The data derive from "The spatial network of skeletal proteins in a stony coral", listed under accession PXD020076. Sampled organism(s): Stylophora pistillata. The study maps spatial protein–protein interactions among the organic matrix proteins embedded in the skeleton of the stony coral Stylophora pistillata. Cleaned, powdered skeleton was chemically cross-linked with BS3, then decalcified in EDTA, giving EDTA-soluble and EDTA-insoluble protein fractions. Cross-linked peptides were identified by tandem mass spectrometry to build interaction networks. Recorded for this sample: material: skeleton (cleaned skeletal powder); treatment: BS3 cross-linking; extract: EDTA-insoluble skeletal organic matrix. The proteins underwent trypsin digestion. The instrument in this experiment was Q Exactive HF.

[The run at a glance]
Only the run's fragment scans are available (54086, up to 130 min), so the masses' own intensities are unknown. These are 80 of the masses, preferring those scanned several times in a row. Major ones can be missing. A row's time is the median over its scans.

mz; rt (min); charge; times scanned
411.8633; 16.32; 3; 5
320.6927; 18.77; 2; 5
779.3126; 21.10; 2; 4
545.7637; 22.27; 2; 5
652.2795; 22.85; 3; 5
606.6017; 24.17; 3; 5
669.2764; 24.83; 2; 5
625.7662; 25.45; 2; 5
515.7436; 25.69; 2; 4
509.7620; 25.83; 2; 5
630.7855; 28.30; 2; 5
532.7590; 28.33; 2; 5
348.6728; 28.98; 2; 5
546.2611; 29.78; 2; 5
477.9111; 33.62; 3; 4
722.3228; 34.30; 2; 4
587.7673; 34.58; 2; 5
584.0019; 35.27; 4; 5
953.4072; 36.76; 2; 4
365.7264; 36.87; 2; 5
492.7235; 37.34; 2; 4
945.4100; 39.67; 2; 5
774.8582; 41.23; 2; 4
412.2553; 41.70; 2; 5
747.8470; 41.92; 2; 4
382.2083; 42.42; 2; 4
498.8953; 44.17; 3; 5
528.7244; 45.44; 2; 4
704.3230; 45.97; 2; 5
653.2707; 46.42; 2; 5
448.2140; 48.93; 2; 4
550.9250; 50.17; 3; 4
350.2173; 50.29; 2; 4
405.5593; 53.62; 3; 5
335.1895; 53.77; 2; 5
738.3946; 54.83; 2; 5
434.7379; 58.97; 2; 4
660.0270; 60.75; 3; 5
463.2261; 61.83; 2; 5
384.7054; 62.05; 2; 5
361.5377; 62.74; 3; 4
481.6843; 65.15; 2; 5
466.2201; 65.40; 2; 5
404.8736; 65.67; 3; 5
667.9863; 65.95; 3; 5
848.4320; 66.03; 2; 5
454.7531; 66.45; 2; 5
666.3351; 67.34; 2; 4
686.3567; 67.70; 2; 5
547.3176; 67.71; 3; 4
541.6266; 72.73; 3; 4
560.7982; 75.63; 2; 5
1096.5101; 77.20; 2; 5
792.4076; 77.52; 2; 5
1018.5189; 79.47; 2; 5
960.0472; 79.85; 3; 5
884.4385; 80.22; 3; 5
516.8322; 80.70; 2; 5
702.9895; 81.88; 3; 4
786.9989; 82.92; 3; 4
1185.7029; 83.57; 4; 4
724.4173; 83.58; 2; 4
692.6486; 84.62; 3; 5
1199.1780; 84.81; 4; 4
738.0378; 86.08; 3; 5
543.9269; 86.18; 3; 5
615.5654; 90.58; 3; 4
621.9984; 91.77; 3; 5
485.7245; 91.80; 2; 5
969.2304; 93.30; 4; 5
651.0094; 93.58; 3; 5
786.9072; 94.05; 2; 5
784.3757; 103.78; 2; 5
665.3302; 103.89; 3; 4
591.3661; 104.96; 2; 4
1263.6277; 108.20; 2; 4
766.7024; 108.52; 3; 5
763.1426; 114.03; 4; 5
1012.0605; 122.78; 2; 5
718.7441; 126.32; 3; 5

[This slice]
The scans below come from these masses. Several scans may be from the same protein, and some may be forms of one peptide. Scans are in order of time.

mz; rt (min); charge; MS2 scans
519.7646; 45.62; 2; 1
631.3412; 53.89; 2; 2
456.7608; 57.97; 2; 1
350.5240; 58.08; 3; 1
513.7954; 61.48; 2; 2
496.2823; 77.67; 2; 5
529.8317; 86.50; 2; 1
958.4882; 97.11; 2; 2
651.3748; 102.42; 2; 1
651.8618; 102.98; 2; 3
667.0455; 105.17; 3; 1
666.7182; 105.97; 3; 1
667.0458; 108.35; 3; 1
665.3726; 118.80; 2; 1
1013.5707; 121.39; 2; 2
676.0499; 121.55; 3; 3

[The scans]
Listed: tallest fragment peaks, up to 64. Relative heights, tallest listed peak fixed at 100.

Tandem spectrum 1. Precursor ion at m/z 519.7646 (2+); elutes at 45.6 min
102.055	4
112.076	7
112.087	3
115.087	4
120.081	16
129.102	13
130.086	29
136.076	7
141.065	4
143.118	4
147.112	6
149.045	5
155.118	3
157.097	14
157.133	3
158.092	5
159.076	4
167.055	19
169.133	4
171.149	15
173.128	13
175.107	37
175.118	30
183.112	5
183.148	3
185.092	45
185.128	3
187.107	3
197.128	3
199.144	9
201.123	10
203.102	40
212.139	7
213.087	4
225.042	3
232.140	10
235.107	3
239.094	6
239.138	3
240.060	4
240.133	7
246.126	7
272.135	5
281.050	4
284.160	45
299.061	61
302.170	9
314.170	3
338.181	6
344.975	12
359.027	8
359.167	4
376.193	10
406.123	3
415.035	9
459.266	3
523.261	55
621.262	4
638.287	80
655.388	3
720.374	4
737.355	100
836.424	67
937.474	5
Possible sequences:
- TTVVDFSNR, probability 99%
Ions assigned:
| m/z | ion |
|---|---|
| 175.118 | y1 |
| 376.193 | y3 |
| 523.261 | y4 |
| 638.287 | y5 |
| 737.355 | y6 |
| 836.424 | y7 |
| 937.474 | y8 |
| 203.102 | b2 |
| 302.170 | b3 |
| 158.092 | y1-NH3 |
| 272.135 | y2-NH3 |
| 359.167 | y3-NH3 |
| 621.262 | y5-NH3 |
| 185.092 | b2-H2O |
| 284.160 | b3-H2O |
| 175.107 | a2 |
| 171.149 | internal VV-CO |
| 173.128 | internal TV-CO |
| 183.112 | internal TV-H2O |
| 199.144 | internal VV |
| 201.123 | internal TV |
| 235.107 | internal FS |
| 314.170 | internal VVD |
| 112.087 | R-NH3 immonium |
| 120.081 | F immonium |

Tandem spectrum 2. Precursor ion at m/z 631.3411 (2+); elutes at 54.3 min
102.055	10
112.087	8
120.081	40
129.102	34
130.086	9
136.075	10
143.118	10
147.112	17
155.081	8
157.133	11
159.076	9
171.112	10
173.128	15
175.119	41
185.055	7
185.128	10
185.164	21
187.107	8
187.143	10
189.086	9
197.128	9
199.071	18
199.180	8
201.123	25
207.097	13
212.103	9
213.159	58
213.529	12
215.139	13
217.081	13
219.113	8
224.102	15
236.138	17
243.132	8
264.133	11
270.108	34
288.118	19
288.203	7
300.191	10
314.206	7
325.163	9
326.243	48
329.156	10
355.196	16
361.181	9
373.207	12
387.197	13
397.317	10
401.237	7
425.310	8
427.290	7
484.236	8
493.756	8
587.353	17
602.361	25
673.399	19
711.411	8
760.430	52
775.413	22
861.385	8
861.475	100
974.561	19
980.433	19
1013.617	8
Possible sequences:
- ESAITSAGASLVR, probability 99%
Ions assigned:
| m/z | ion |
|---|---|
| 175.119 | y1 |
| 602.361 | y6 |
| 673.399 | y7 |
| 760.430 | y8 |
| 861.475 | y9 |
| 974.561 | y10 |
| 217.081 | b2 |
| 288.118 | b3 |
| 199.071 | b2-H2O |
| 270.108 | b3-H2O |
| 484.236 | b5-H2O |
| 102.055 | a1 |
| 189.086 | a2 |
| 300.191 | internal SLV |
| 373.207 | internal SAIT |
| 112.087 | R-NH3 immonium |

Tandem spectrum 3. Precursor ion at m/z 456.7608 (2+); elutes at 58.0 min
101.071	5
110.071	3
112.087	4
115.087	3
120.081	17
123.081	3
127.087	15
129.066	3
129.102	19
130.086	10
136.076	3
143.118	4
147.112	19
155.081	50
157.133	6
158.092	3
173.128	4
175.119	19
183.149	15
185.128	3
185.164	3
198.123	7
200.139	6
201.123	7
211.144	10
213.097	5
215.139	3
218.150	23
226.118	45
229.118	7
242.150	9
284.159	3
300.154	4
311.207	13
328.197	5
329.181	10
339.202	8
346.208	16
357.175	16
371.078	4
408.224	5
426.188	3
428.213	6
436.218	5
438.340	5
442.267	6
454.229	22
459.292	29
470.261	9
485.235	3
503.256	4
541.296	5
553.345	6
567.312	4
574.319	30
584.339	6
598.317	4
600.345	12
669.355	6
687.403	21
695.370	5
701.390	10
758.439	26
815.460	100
Possible sequences:
- PGAIDLQAK, probability 99%
Ions assigned:
| m/z | ion |
|---|---|
| 147.112 | y1 |
| 218.150 | y2 |
| 346.208 | y3 |
| 459.292 | y4 |
| 574.319 | y5 |
| 687.403 | y6 |
| 758.439 | y7 |
| 815.460 | y8 |
| 155.081 | b2 |
| 226.118 | b3 |
| 339.202 | b4 |
| 454.229 | b5 |
| 567.312 | b6 |
| 695.370 | b7 |
| 129.102 | y1-H2O |
| 130.086 | y1-NH3 |
| 200.139 | y2-H2O |
| 201.123 | y2-NH3 |
| 328.197 | y3-H2O |
| 329.181 | y3-NH3 |
| 442.267 | y4-NH3 |
| 436.218 | b5-H2O |
| 127.087 | a2 |
| 198.123 | a3 |
| 311.207 | a4 |
| 129.066 | internal GA |
| 157.133 | internal AI-CO |
| 185.128 | internal AI |
| 229.118 | internal ID |
| 242.150 | internal LQ |
| 300.154 | internal AID |
| 357.175 | internal DLQ |
| 428.213 | internal DLQA |
| 470.261 | internal IDLQ |
| 101.071 | Q immonium |

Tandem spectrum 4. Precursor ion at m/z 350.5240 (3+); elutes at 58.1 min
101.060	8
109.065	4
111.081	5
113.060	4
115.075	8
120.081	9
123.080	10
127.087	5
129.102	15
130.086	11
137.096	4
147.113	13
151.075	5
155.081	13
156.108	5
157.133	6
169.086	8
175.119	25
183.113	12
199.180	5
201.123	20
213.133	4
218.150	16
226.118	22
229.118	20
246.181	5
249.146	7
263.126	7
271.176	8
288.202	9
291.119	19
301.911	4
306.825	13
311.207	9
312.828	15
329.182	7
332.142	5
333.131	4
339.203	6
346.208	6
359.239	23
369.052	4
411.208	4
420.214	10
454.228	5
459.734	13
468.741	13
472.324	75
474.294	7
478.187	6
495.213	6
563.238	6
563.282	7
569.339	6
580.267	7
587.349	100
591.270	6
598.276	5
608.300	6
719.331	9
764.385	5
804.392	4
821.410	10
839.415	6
Against scan 3, the neutral mass is about 137.04 Da heavier. Shared peaks include scan 3's y1, y2 and y3. Shifted by that mass: scan 3's b5 to 591.270 (b6 here).
Possible sequences:
- IPGAIDLQAK and an aluminium ion in place of three protons (+23.958 Da), position not fixed by the fragments, probability 90%
Ions assigned:
| m/z | ion |
|---|---|
| 147.113 | y1 |
| 218.150 | y2 |
| 346.208 | y3 |
| 598.276 | y5 |
| 839.415 | y8 |
| 420.214 | y8 2+ |
| 468.741 | y9 2+ |
| 312.828 | y9 3+ |
| 339.203 | b4 |
| 591.270 | b6 |
| 129.102 | y1-H2O |
| 130.086 | y1-NH3 |
| 201.123 | y2-NH3 |
| 329.182 | y3-NH3 |
| 580.267 | y5-H2O |
| 764.385 | y7-H2O |
| 821.410 | y8-H2O |
| 411.208 | y8-H2O 2+ |
| 459.734 | y9-H2O 2+ |
| 311.207 | a4 |
| 226.118 | internal PGA |
| 478.187 | internal PGAID(+23.96) |

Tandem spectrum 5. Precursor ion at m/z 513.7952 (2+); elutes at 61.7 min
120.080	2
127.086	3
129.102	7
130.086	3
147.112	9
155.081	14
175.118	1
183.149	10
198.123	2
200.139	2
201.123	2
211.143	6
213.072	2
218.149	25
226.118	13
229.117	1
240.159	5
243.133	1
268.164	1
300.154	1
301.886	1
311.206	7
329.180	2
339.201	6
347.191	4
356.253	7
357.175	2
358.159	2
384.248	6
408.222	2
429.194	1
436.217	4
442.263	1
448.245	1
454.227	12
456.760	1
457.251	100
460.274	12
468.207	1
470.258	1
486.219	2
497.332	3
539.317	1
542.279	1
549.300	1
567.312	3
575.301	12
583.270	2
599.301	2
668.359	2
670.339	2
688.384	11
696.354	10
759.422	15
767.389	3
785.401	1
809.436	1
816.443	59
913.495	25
Compared with scan 4, the neutral mass is about 22.97 Da lighter. The peaks in common include that scan's b4, y1 and y2. Shifted by that mass, divided by the ion's charge: that scan's y5 to 575.301, y8 to 816.443, y9 2+ to 457.251.
Possible sequences:
- IPGAIDLQ(+0.98)AK, probability 99%
Ions assigned:
| m/z | ion |
|---|---|
| 147.112 | y1 |
| 218.149 | y2 |
| 347.191 | y3 |
| 460.274 | y4 |
| 575.301 | y5 |
| 688.384 | y6 |
| 759.422 | y7 |
| 816.443 | y8 |
| 913.495 | y9 |
| 457.251 | y9 2+ |
| 211.143 | b2 |
| 268.164 | b3 |
| 339.201 | b4 |
| 567.312 | b6 |
| 809.436 | b8 |
| 129.102 | y1-H2O |
| 130.086 | y1-NH3 |
| 200.139 | y2-H2O |
| 201.123 | y2-NH3 |
| 329.180 | y3-H2O |
| 442.263 | y4-H2O |
| 448.245 | y9-H2O 2+ |
| 549.300 | b6-H2O |
| 183.149 | a2 |
| 311.206 | a4 |
| 539.317 | a6 |
| 127.086 | internal PG-CO |
| 155.081 | internal PG |
| 226.118 | internal PGA |
| 229.117 | internal ID |
| 243.133 | internal LQ(+0.98) |
| 300.154 | internal AID |
| 357.175 | internal GAID |
| 358.159 | internal DLQ(+0.98) |
| 429.194 | internal DLQ(+0.98)A |
| 454.227 | internal PGAID |

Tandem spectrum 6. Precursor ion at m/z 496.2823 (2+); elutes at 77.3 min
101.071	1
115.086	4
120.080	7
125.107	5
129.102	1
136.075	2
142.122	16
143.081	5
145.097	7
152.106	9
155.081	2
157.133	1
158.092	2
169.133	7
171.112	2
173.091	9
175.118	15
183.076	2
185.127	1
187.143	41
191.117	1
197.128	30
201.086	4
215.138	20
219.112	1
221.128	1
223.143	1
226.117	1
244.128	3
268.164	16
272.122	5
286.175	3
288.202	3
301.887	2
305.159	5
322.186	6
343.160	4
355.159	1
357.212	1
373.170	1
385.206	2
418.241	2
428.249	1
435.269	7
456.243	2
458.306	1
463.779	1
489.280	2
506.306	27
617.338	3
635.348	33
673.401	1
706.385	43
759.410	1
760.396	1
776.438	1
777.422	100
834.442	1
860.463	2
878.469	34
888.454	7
Possible sequences:
- LTAAEALFR, probability 99%
Ions assigned:
| m/z | ion |
|---|---|
| 175.118 | y1 |
| 322.186 | y2 |
| 435.269 | y3 |
| 506.306 | y4 |
| 635.348 | y5 |
| 706.385 | y6 |
| 777.422 | y7 |
| 878.469 | y8 |
| 215.138 | b2 |
| 286.175 | b3 |
| 357.212 | b4 |
| 158.092 | y1-NH3 |
| 305.159 | y2-NH3 |
| 418.241 | y3-NH3 |
| 489.280 | y4-NH3 |
| 617.338 | y5-H2O |
| 759.410 | y7-H2O |
| 760.396 | y7-NH3 |
| 860.463 | y8-H2O |
| 197.128 | b2-H2O |
| 268.164 | b3-H2O |
| 187.143 | a2 |
| 115.086 | internal AA-CO |
| 143.081 | internal AA |
| 145.097 | internal TA-CO |
| 155.081 | internal TA-H2O |
| 157.133 | internal AL-CO |
| 173.091 | internal TA |
| 183.076 | internal AE-H2O |
| 185.127 | internal AL |
| 201.086 | internal AE |
| 226.117 | internal TAA-H2O |
| 244.128 | internal TAA |
| 272.122 | internal AAE |
| 343.160 | internal AAEA |
| 373.170 | internal TAAE |
| 385.206 | internal AEAL |
| 120.080 | F immonium |

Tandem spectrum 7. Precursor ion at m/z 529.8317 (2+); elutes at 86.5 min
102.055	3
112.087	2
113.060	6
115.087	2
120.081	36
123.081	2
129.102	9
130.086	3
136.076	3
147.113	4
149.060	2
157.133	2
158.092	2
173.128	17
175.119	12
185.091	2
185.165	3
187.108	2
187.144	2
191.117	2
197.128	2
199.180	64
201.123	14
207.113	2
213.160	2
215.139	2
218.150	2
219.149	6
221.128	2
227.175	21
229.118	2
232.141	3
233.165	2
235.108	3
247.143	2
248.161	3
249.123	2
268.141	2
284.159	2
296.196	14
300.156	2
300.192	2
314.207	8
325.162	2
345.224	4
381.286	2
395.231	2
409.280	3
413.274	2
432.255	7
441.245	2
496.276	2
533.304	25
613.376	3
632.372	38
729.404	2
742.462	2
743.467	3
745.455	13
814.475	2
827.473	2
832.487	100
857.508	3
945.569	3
Possible sequences:
- LISIVTSLGR, probability 99%
Ions assigned:
| m/z | ion |
|---|---|
| 175.119 | y1 |
| 232.141 | y2 |
| 345.224 | y3 |
| 432.255 | y4 |
| 533.304 | y5 |
| 632.372 | y6 |
| 745.455 | y7 |
| 832.487 | y8 |
| 945.569 | y9 |
| 227.175 | b2 |
| 314.207 | b3 |
| 158.092 | y1-NH3 |
| 814.475 | y8-H2O |
| 296.196 | b3-H2O |
| 409.280 | b4-H2O |
| 199.180 | a2 |
| 173.128 | internal IS-CO |
| 185.165 | internal IV-CO |
| 201.123 | internal IS |
| 213.160 | internal IV |
| 300.192 | internal SIV |
| 413.274 | internal ISIV |
| 112.087 | R-NH3 immonium |

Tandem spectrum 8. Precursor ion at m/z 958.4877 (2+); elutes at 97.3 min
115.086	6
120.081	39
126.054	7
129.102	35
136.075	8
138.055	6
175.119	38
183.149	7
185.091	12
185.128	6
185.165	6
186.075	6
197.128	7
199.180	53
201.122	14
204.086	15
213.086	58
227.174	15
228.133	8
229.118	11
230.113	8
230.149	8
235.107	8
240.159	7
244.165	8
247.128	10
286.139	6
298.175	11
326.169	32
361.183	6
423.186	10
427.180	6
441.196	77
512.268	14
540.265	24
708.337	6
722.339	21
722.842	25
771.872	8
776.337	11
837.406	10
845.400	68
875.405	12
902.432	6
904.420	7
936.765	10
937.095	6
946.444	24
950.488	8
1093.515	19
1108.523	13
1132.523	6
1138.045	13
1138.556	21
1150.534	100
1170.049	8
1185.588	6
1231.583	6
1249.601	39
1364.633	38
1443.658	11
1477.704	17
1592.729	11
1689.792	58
Possible sequences:
- IIPDIDVGFAVRDEEVE, probability 99%
Ions assigned:
| m/z | ion |
|---|---|
| 247.128 | y2 |
| 776.337 | y6 |
| 875.405 | y7 |
| 946.444 | y8 |
| 1093.515 | y9 |
| 1150.534 | y10 |
| 1249.601 | y11 |
| 1364.633 | y12 |
| 1477.704 | y13 |
| 1592.729 | y14 |
| 1689.792 | y15 |
| 845.400 | y15 2+ |
| 227.174 | b2 |
| 229.118 | y2-H2O |
| 1132.523 | y10-H2O |
| 1231.583 | y11-H2O |
| 199.180 | a2 |
| 185.091 | internal PD-CO |
| 213.086 | internal PD |
| 326.169 | internal IPD |
| 441.196 | internal PDID |
| 540.265 | internal PDIDV |
| 120.081 | F immonium |

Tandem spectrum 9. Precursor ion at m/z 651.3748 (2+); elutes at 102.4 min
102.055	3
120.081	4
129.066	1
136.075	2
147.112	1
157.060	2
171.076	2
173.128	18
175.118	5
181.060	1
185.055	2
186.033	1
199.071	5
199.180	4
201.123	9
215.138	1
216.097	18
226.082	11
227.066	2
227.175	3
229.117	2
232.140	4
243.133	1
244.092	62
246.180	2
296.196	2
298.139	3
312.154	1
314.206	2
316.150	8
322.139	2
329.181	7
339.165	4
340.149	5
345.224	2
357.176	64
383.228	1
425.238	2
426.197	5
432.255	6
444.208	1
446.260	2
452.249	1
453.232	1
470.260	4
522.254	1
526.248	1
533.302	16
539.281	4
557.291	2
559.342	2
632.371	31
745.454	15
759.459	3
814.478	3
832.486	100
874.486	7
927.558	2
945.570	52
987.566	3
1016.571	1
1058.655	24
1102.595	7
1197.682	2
Against scan 7, this peptide measures about 243.09 Da heavier. Recurring here: scan 7's y2, y3, y4, y5, y6, y7, y8 and y9. Shifted by that mass: that scan's b2 to 470.260 (b4 here), b3 to 557.291 (b5 here).
Possible sequences:
- NELISIVTSLGR, probability 99%
Ions assigned:
| m/z | ion |
|---|---|
| 175.118 | y1 |
| 232.140 | y2 |
| 345.224 | y3 |
| 432.255 | y4 |
| 533.302 | y5 |
| 632.371 | y6 |
| 745.454 | y7 |
| 832.486 | y8 |
| 945.570 | y9 |
| 1058.655 | y10 |
| 244.092 | b2 |
| 357.176 | b3 |
| 470.260 | b4 |
| 557.291 | b5 |
| 814.478 | y8-H2O |
| 927.558 | y9-H2O |
| 226.082 | b2-H2O |
| 227.066 | b2-NH3 |
| 339.165 | b3-H2O |
| 340.149 | b3-NH3 |
| 452.249 | b4-H2O |
| 453.232 | b4-NH3 |
| 539.281 | b5-H2O |
| 216.097 | a2 |
| 329.181 | a3 |
| 199.180 | internal LI-CO |
| 215.138 | internal EL-CO |
| 227.175 | internal LI |
| 243.133 | internal EL |
| 296.196 | internal LIS-H2O |
| 314.206 | internal LIS |
| 102.055 | E immonium |
Likely co-fragmented peptide: SLDLDSIIAEVK (2+, m/z 651.86): y1 147.112, b2 201.123, y2 246.180, b3 316.150, y4 446.260, y5 559.342, y7 759.459, y8 874.486, y9 987.566, y10 1102.595

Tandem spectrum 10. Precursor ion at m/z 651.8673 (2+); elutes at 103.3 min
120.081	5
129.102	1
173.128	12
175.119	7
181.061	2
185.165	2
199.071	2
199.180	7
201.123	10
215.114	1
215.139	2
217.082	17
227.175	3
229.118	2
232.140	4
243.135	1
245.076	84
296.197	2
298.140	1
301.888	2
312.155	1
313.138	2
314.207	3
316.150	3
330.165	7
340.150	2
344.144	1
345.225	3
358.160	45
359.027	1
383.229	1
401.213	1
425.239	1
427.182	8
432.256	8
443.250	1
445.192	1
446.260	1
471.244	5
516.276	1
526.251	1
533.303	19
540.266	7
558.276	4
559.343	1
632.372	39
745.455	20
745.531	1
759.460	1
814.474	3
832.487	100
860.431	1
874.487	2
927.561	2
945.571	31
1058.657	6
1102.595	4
Relative to scan 9, the neutral mass is about 0.98 Da heavier. Recurring here: that scan's y3, y4, y5, y6, y7, y8, y9 and y10. Moved by the same mass: scan 9's b2 to 245.076, b3 to 358.160, b4 to 471.244, b5 to 558.276.
Possible sequences:
- N(+0.98)ELISIVTSLGR, probability 99%
Ions assigned:
| m/z | ion |
|---|---|
| 175.119 | y1 |
| 232.140 | y2 |
| 345.225 | y3 |
| 432.256 | y4 |
| 533.303 | y5 |
| 632.372 | y6 |
| 745.455 | y7 |
| 832.487 | y8 |
| 945.571 | y9 |
| 1058.657 | y10 |
| 245.076 | b2 |
| 358.160 | b3 |
| 471.244 | b4 |
| 558.276 | b5 |
| 215.114 | y2-NH3 |
| 516.276 | y5-NH3 |
| 814.474 | y8-H2O |
| 927.561 | y9-H2O |
| 340.150 | b3-H2O |
| 540.266 | b5-H2O |
| 217.082 | a2 |
| 330.165 | a3 |
| 443.250 | a4 |
| 173.128 | internal IS-CO |
| 199.180 | internal LI-CO |
| 201.123 | internal IS |
| 215.139 | internal EL-CO |
| 227.175 | internal LI |
| 243.135 | internal EL |
| 296.197 | internal LIS-H2O |
| 314.207 | internal LIS |

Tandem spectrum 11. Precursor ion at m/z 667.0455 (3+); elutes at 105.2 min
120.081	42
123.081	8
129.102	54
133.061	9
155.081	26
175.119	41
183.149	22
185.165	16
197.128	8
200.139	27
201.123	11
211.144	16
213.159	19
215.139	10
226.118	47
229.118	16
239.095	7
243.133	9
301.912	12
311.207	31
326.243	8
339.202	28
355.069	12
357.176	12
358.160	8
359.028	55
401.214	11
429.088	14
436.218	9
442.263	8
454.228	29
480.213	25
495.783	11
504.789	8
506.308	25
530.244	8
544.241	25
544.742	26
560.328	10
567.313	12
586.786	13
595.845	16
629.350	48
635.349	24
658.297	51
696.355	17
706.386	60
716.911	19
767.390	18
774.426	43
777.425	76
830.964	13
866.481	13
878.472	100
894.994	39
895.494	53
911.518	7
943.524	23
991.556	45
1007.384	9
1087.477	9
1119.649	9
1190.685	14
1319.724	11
Relative to scan 5, the neutral mass is about 972.54 Da heavier. Shared peaks include that scan's b2, b4 and b6. Moved by the same mass, divided by the ion's charge: that scan's y1 to 1119.649 (y10 here), y2 to 1190.685 (y11 here), y3 to 1319.724 (y12 here), y9 2+ to 943.524 (y18 2+ here).
Possible sequences:
- IPGAIDLQ(+0.98)AKLTAAEALFR, probability 98%
Ions assigned:
| m/z | ion |
|---|---|
| 175.119 | y1 |
| 506.308 | y4 |
| 635.349 | y5 |
| 706.386 | y6 |
| 777.425 | y7 |
| 878.472 | y8 |
| 991.556 | y9 |
| 1119.649 | y10 |
| 560.328 | y10 2+ |
| 1190.685 | y11 |
| 595.845 | y11 2+ |
| 1319.724 | y12 |
| 716.911 | y13 2+ |
| 774.426 | y14 2+ |
| 830.964 | y15 2+ |
| 866.481 | y16 2+ |
| 894.994 | y17 2+ |
| 943.524 | y18 2+ |
| 629.350 | y18 3+ |
| 211.144 | b2 |
| 339.202 | b4 |
| 567.313 | b6 |
| 504.789 | b10 2+ |
| 495.783 | b10-H2O 2+ |
| 183.149 | a2 |
| 311.207 | a4 |
| 155.081 | internal PG |
| 197.128 | internal LT-H2O |
| 200.139 | internal AK |
| 201.123 | internal ID-CO |
| 215.139 | internal LT |
| 226.118 | internal PGA |
| 229.118 | internal ID |
| 243.133 | internal LQ(+0.98) |
| 357.176 | internal GAID |
| 358.160 | internal DLQ(+0.98) |
| 442.263 | internal LQ(+0.98)AK |
| 454.228 | internal PGAID |
| 120.081 | F immonium |
| 895.494 | y17 2+ M+1 |

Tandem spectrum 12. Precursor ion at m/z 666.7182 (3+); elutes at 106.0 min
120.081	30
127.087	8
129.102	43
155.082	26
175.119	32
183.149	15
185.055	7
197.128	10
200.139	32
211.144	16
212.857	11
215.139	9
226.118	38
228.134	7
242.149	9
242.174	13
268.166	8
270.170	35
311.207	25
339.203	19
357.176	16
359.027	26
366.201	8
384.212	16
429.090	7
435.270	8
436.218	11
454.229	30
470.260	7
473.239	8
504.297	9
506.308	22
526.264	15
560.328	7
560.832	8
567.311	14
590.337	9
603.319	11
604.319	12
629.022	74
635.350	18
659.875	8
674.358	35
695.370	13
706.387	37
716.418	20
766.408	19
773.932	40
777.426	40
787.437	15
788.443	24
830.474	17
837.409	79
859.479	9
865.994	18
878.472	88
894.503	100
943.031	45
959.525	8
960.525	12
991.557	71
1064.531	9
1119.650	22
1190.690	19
Relative to scan 11, the neutral mass is about 0.98 Da lighter. The peaks in common include scan 11's y5, y6, y7, y8, y9, y10, y10 2+ and y11. Shifted by that mass, divided by the ion's charge: that scan's b10 2+ to 504.297, y13 2+ to 716.418, y14 2+ to 773.932, y15 2+ to 830.474, y16 2+ to 865.994.
Possible sequences:
- IPGAIDLQAKLTAAEALFR, probability 99%
Ions assigned:
| m/z | ion |
|---|---|
| 175.119 | y1 |
| 435.270 | y3 |
| 506.308 | y4 |
| 635.350 | y5 |
| 706.387 | y6 |
| 777.426 | y7 |
| 878.472 | y8 |
| 991.557 | y9 |
| 1119.650 | y10 |
| 560.328 | y10 2+ |
| 1190.690 | y11 |
| 659.875 | y12 2+ |
| 716.418 | y13 2+ |
| 773.932 | y14 2+ |
| 830.474 | y15 2+ |
| 865.994 | y16 2+ |
| 894.503 | y17 2+ |
| 943.031 | y18 2+ |
| 629.022 | y18 3+ |
| 211.144 | b2 |
| 268.166 | b3 |
| 339.203 | b4 |
| 567.311 | b6 |
| 504.297 | b10 2+ |
| 183.149 | a2 |
| 311.207 | a4 |
| 127.087 | internal PG-CO |
| 155.082 | internal PG |
| 197.128 | internal LT-H2O |
| 200.139 | internal AK |
| 215.139 | internal LT |
| 226.118 | internal PGA |
| 242.149 | internal LQ |
| 357.176 | internal DLQ |
| 454.229 | internal PGAID |
| 470.260 | internal IDLQ |
| 120.081 | F immonium |
| 560.832 | y10 2+ M+1 |

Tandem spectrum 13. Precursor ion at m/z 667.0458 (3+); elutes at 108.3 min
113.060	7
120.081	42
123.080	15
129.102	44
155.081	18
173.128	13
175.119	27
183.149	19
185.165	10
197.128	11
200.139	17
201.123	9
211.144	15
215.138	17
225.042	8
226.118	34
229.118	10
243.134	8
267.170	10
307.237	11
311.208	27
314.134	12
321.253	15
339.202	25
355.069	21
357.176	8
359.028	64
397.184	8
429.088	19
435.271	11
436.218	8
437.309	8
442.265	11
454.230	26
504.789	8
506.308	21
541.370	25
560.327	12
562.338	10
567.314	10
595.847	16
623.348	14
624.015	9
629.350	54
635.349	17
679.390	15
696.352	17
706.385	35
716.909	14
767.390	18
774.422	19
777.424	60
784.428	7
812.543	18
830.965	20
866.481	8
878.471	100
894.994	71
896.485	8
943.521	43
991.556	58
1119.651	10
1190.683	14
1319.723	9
The same precursor as scan 11, but 3 min later. The peaks in common include scan 11's y12, y13 2+, y14 2+, y15 2+, y16 2+, y17 2+, y18 2+ and y18 3+.
Possible sequences:
- IPGAIDLQ(+0.98)AKLTAAEALFR, probability 99%
Ions assigned:
| m/z | ion |
|---|---|
| 175.119 | y1 |
| 435.271 | y3 |
| 506.308 | y4 |
| 635.349 | y5 |
| 706.385 | y6 |
| 777.424 | y7 |
| 878.471 | y8 |
| 991.556 | y9 |
| 1119.651 | y10 |
| 560.327 | y10 2+ |
| 1190.683 | y11 |
| 595.847 | y11 2+ |
| 1319.723 | y12 |
| 716.909 | y13 2+ |
| 774.422 | y14 2+ |
| 830.965 | y15 2+ |
| 866.481 | y16 2+ |
| 894.994 | y17 2+ |
| 943.521 | y18 2+ |
| 629.350 | y18 3+ |
| 211.144 | b2 |
| 339.202 | b4 |
| 567.314 | b6 |
| 504.789 | b10 2+ |
| 183.149 | a2 |
| 311.208 | a4 |
| 155.081 | internal PG |
| 197.128 | internal LT-H2O |
| 200.139 | internal AK |
| 201.123 | internal ID-CO |
| 215.138 | internal LT |
| 226.118 | internal PGA |
| 229.118 | internal ID |
| 243.134 | internal LQ(+0.98) |
| 357.176 | internal GAID |
| 442.265 | internal LQ(+0.98)AK |
| 454.230 | internal PGAID |
| 120.081 | F immonium |

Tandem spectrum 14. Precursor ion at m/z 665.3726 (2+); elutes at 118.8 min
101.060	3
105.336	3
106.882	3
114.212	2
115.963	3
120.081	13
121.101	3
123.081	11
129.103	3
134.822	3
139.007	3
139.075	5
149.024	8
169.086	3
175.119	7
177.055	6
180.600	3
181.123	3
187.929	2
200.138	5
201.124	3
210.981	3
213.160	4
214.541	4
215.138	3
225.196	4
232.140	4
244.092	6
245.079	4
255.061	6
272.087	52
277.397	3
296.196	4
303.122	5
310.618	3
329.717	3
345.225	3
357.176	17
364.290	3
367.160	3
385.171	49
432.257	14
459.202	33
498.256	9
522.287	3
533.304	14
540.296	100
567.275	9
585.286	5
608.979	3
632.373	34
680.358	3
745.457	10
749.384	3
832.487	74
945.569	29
Against scan 9, this peptide measures about 28.00 Da heavier. Shared peaks include that scan's y2, y3, y4, y5, y6, y7, y8 and y9. Shifted by that mass: scan 9's b2 to 272.087, b3 to 385.171, b4 to 498.256, b5 to 585.286.
Possible sequences:
- (+27.99)-NELISIVTSLGR, probability 85%
Ions assigned:
| m/z | ion |
|---|---|
| 175.119 | y1 |
| 232.140 | y2 |
| 345.225 | y3 |
| 432.257 | y4 |
| 533.304 | y5 |
| 632.373 | y6 |
| 745.457 | y7 |
| 832.487 | y8 |
| 945.569 | y9 |
| 272.087 | b2 |
| 385.171 | b3 |
| 498.256 | b4 |
| 585.286 | b5 |
| 255.061 | b2-NH3 |
| 367.160 | b3-H2O |
| 567.275 | b5-H2O |
| 680.358 | b6-H2O |
| 244.092 | a2 |
| 357.176 | a3 |
| 201.124 | internal IS |
| 213.160 | internal IV |

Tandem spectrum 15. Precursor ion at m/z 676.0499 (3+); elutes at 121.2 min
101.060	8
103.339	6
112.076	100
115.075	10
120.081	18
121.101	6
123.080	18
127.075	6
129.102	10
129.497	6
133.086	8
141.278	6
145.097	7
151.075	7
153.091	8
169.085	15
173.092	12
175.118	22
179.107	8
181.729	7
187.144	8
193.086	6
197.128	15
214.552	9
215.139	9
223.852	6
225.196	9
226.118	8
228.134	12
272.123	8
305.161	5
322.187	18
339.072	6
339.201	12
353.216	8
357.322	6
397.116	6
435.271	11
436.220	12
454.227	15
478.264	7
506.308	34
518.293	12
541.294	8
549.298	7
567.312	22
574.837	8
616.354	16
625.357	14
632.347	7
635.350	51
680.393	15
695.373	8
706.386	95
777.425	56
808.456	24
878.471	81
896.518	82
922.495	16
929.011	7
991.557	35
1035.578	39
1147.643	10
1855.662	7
Compared with scan 12, the neutral mass is about 28.00 Da heavier. The peaks in common include scan 12's y1, y3, y4, y5, y6, y7, y8 and y9. Shifted by that mass, divided by the ion's charge: scan 12's b10 2+ to 518.293, y10 to 1147.643.
Possible sequences:
- IPGAIDLQAK(+27.99)LTAAEALFR, probability 90%
Ions assigned:
| m/z | ion |
|---|---|
| 175.118 | y1 |
| 322.187 | y2 |
| 435.271 | y3 |
| 506.308 | y4 |
| 635.350 | y5 |
| 706.386 | y6 |
| 777.425 | y7 |
| 878.471 | y8 |
| 991.557 | y9 |
| 1147.643 | y10 |
| 339.201 | b4 |
| 567.312 | b6 |
| 680.393 | b7 |
| 808.456 | b8 |
| 1035.578 | b10 |
| 518.293 | b10 2+ |
| 574.837 | b11 2+ |
| 625.357 | b12 2+ |
| 305.161 | y2-NH3 |
| 549.298 | b6-H2O |
| 616.354 | b12-H2O 2+ |
| 145.097 | internal TA-CO |
| 173.092 | internal TA |
| 187.144 | internal LT-CO |
| 197.128 | internal LT-H2O |
| 215.139 | internal LT |
| 226.118 | internal PGA |
| 228.134 | internal AK(+27.99) |
| 272.123 | internal AAE |
| 454.227 | internal PGAID |
| 120.081 | F immonium |

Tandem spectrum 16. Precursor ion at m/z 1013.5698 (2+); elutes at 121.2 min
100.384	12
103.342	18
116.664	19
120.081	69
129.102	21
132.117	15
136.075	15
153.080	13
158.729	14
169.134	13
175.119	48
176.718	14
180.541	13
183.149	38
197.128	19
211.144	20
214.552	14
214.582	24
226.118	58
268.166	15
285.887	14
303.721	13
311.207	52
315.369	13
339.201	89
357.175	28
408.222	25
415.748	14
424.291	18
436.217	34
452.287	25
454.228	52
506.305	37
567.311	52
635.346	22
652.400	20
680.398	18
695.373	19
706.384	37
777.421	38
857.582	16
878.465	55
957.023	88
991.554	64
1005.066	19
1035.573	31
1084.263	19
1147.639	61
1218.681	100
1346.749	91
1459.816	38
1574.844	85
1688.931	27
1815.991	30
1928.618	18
The same neutral mass as scan 15, in a different charge state and at about the same time. Recurring here: that scan's y1, y4, y5, y6, y7, y8, y9 and y10.
Possible sequences:
- IPGAIDLQAK(+27.99)LTAAEALFR, probability 90%
Ions assigned:
| m/z | ion |
|---|---|
| 175.119 | y1 |
| 506.305 | y4 |
| 635.346 | y5 |
| 706.384 | y6 |
| 777.421 | y7 |
| 878.465 | y8 |
| 991.554 | y9 |
| 1147.639 | y10 |
| 1218.681 | y11 |
| 1346.749 | y12 |
| 1459.816 | y13 |
| 1574.844 | y14 |
| 1815.991 | y17 |
| 957.023 | y18 2+ |
| 211.144 | b2 |
| 268.166 | b3 |
| 339.201 | b4 |
| 452.287 | b5 |
| 567.311 | b6 |
| 680.398 | b7 |
| 1035.573 | b10 |
| 183.149 | a2 |
| 311.207 | a4 |
| 424.291 | a5 |
| 652.400 | a7 |
| 226.118 | internal PGA |
| 357.175 | internal DLQ |
| 454.228 | internal PGAID |
| 120.081 | F immonium |

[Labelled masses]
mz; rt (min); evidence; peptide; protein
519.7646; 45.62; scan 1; TTVVDFSNR; HMCN1
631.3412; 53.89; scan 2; ESAITSAGASLVR; HMCN1
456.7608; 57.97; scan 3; PGAIDLQAK; HMCN1
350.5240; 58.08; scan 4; IPGAIDLQAK with an aluminium ion in place of three protons (+23.958 Da); the site is not settled; HMCN1
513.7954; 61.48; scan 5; IPGAIDLQ(+0.98)AK; HMCN1
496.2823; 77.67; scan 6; LTAAEALFR; HMCN1
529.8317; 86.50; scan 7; LISIVTSLGR; HMCN1
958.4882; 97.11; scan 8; IIPDIDVGFAVRDEEVE; HMCN1
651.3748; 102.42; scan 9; NELISIVTSLGR; HMCN1
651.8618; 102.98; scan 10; N(+0.98)ELISIVTSLGR; HMCN1
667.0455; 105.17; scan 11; IPGAIDLQ(+0.98)AKLTAAEALFR; HMCN1
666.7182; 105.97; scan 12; IPGAIDLQAKLTAAEALFR; HMCN1
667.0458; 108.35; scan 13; IPGAIDLQ(+0.98)AKLTAAEALFR; HMCN1
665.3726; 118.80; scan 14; (+27.99)-NELISIVTSLGR; HMCN1
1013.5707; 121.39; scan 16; IPGAIDLQAK(+27.99)LTAAEALFR; HMCN1
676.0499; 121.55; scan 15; IPGAIDLQAK(+27.99)LTAAEALFR; HMCN1

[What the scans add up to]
- Scans 1, 2, 3, 4, 5, 6, 7, 8, 9, 10, 11, 12, 13, 14, 15 and 16: 9 peptides of Hemicentin-1 (HMCN1, A0A2B4SKM3). These scans cover residues 639-655, 691-699, 704-734 and 758-770 of its 1532 residues.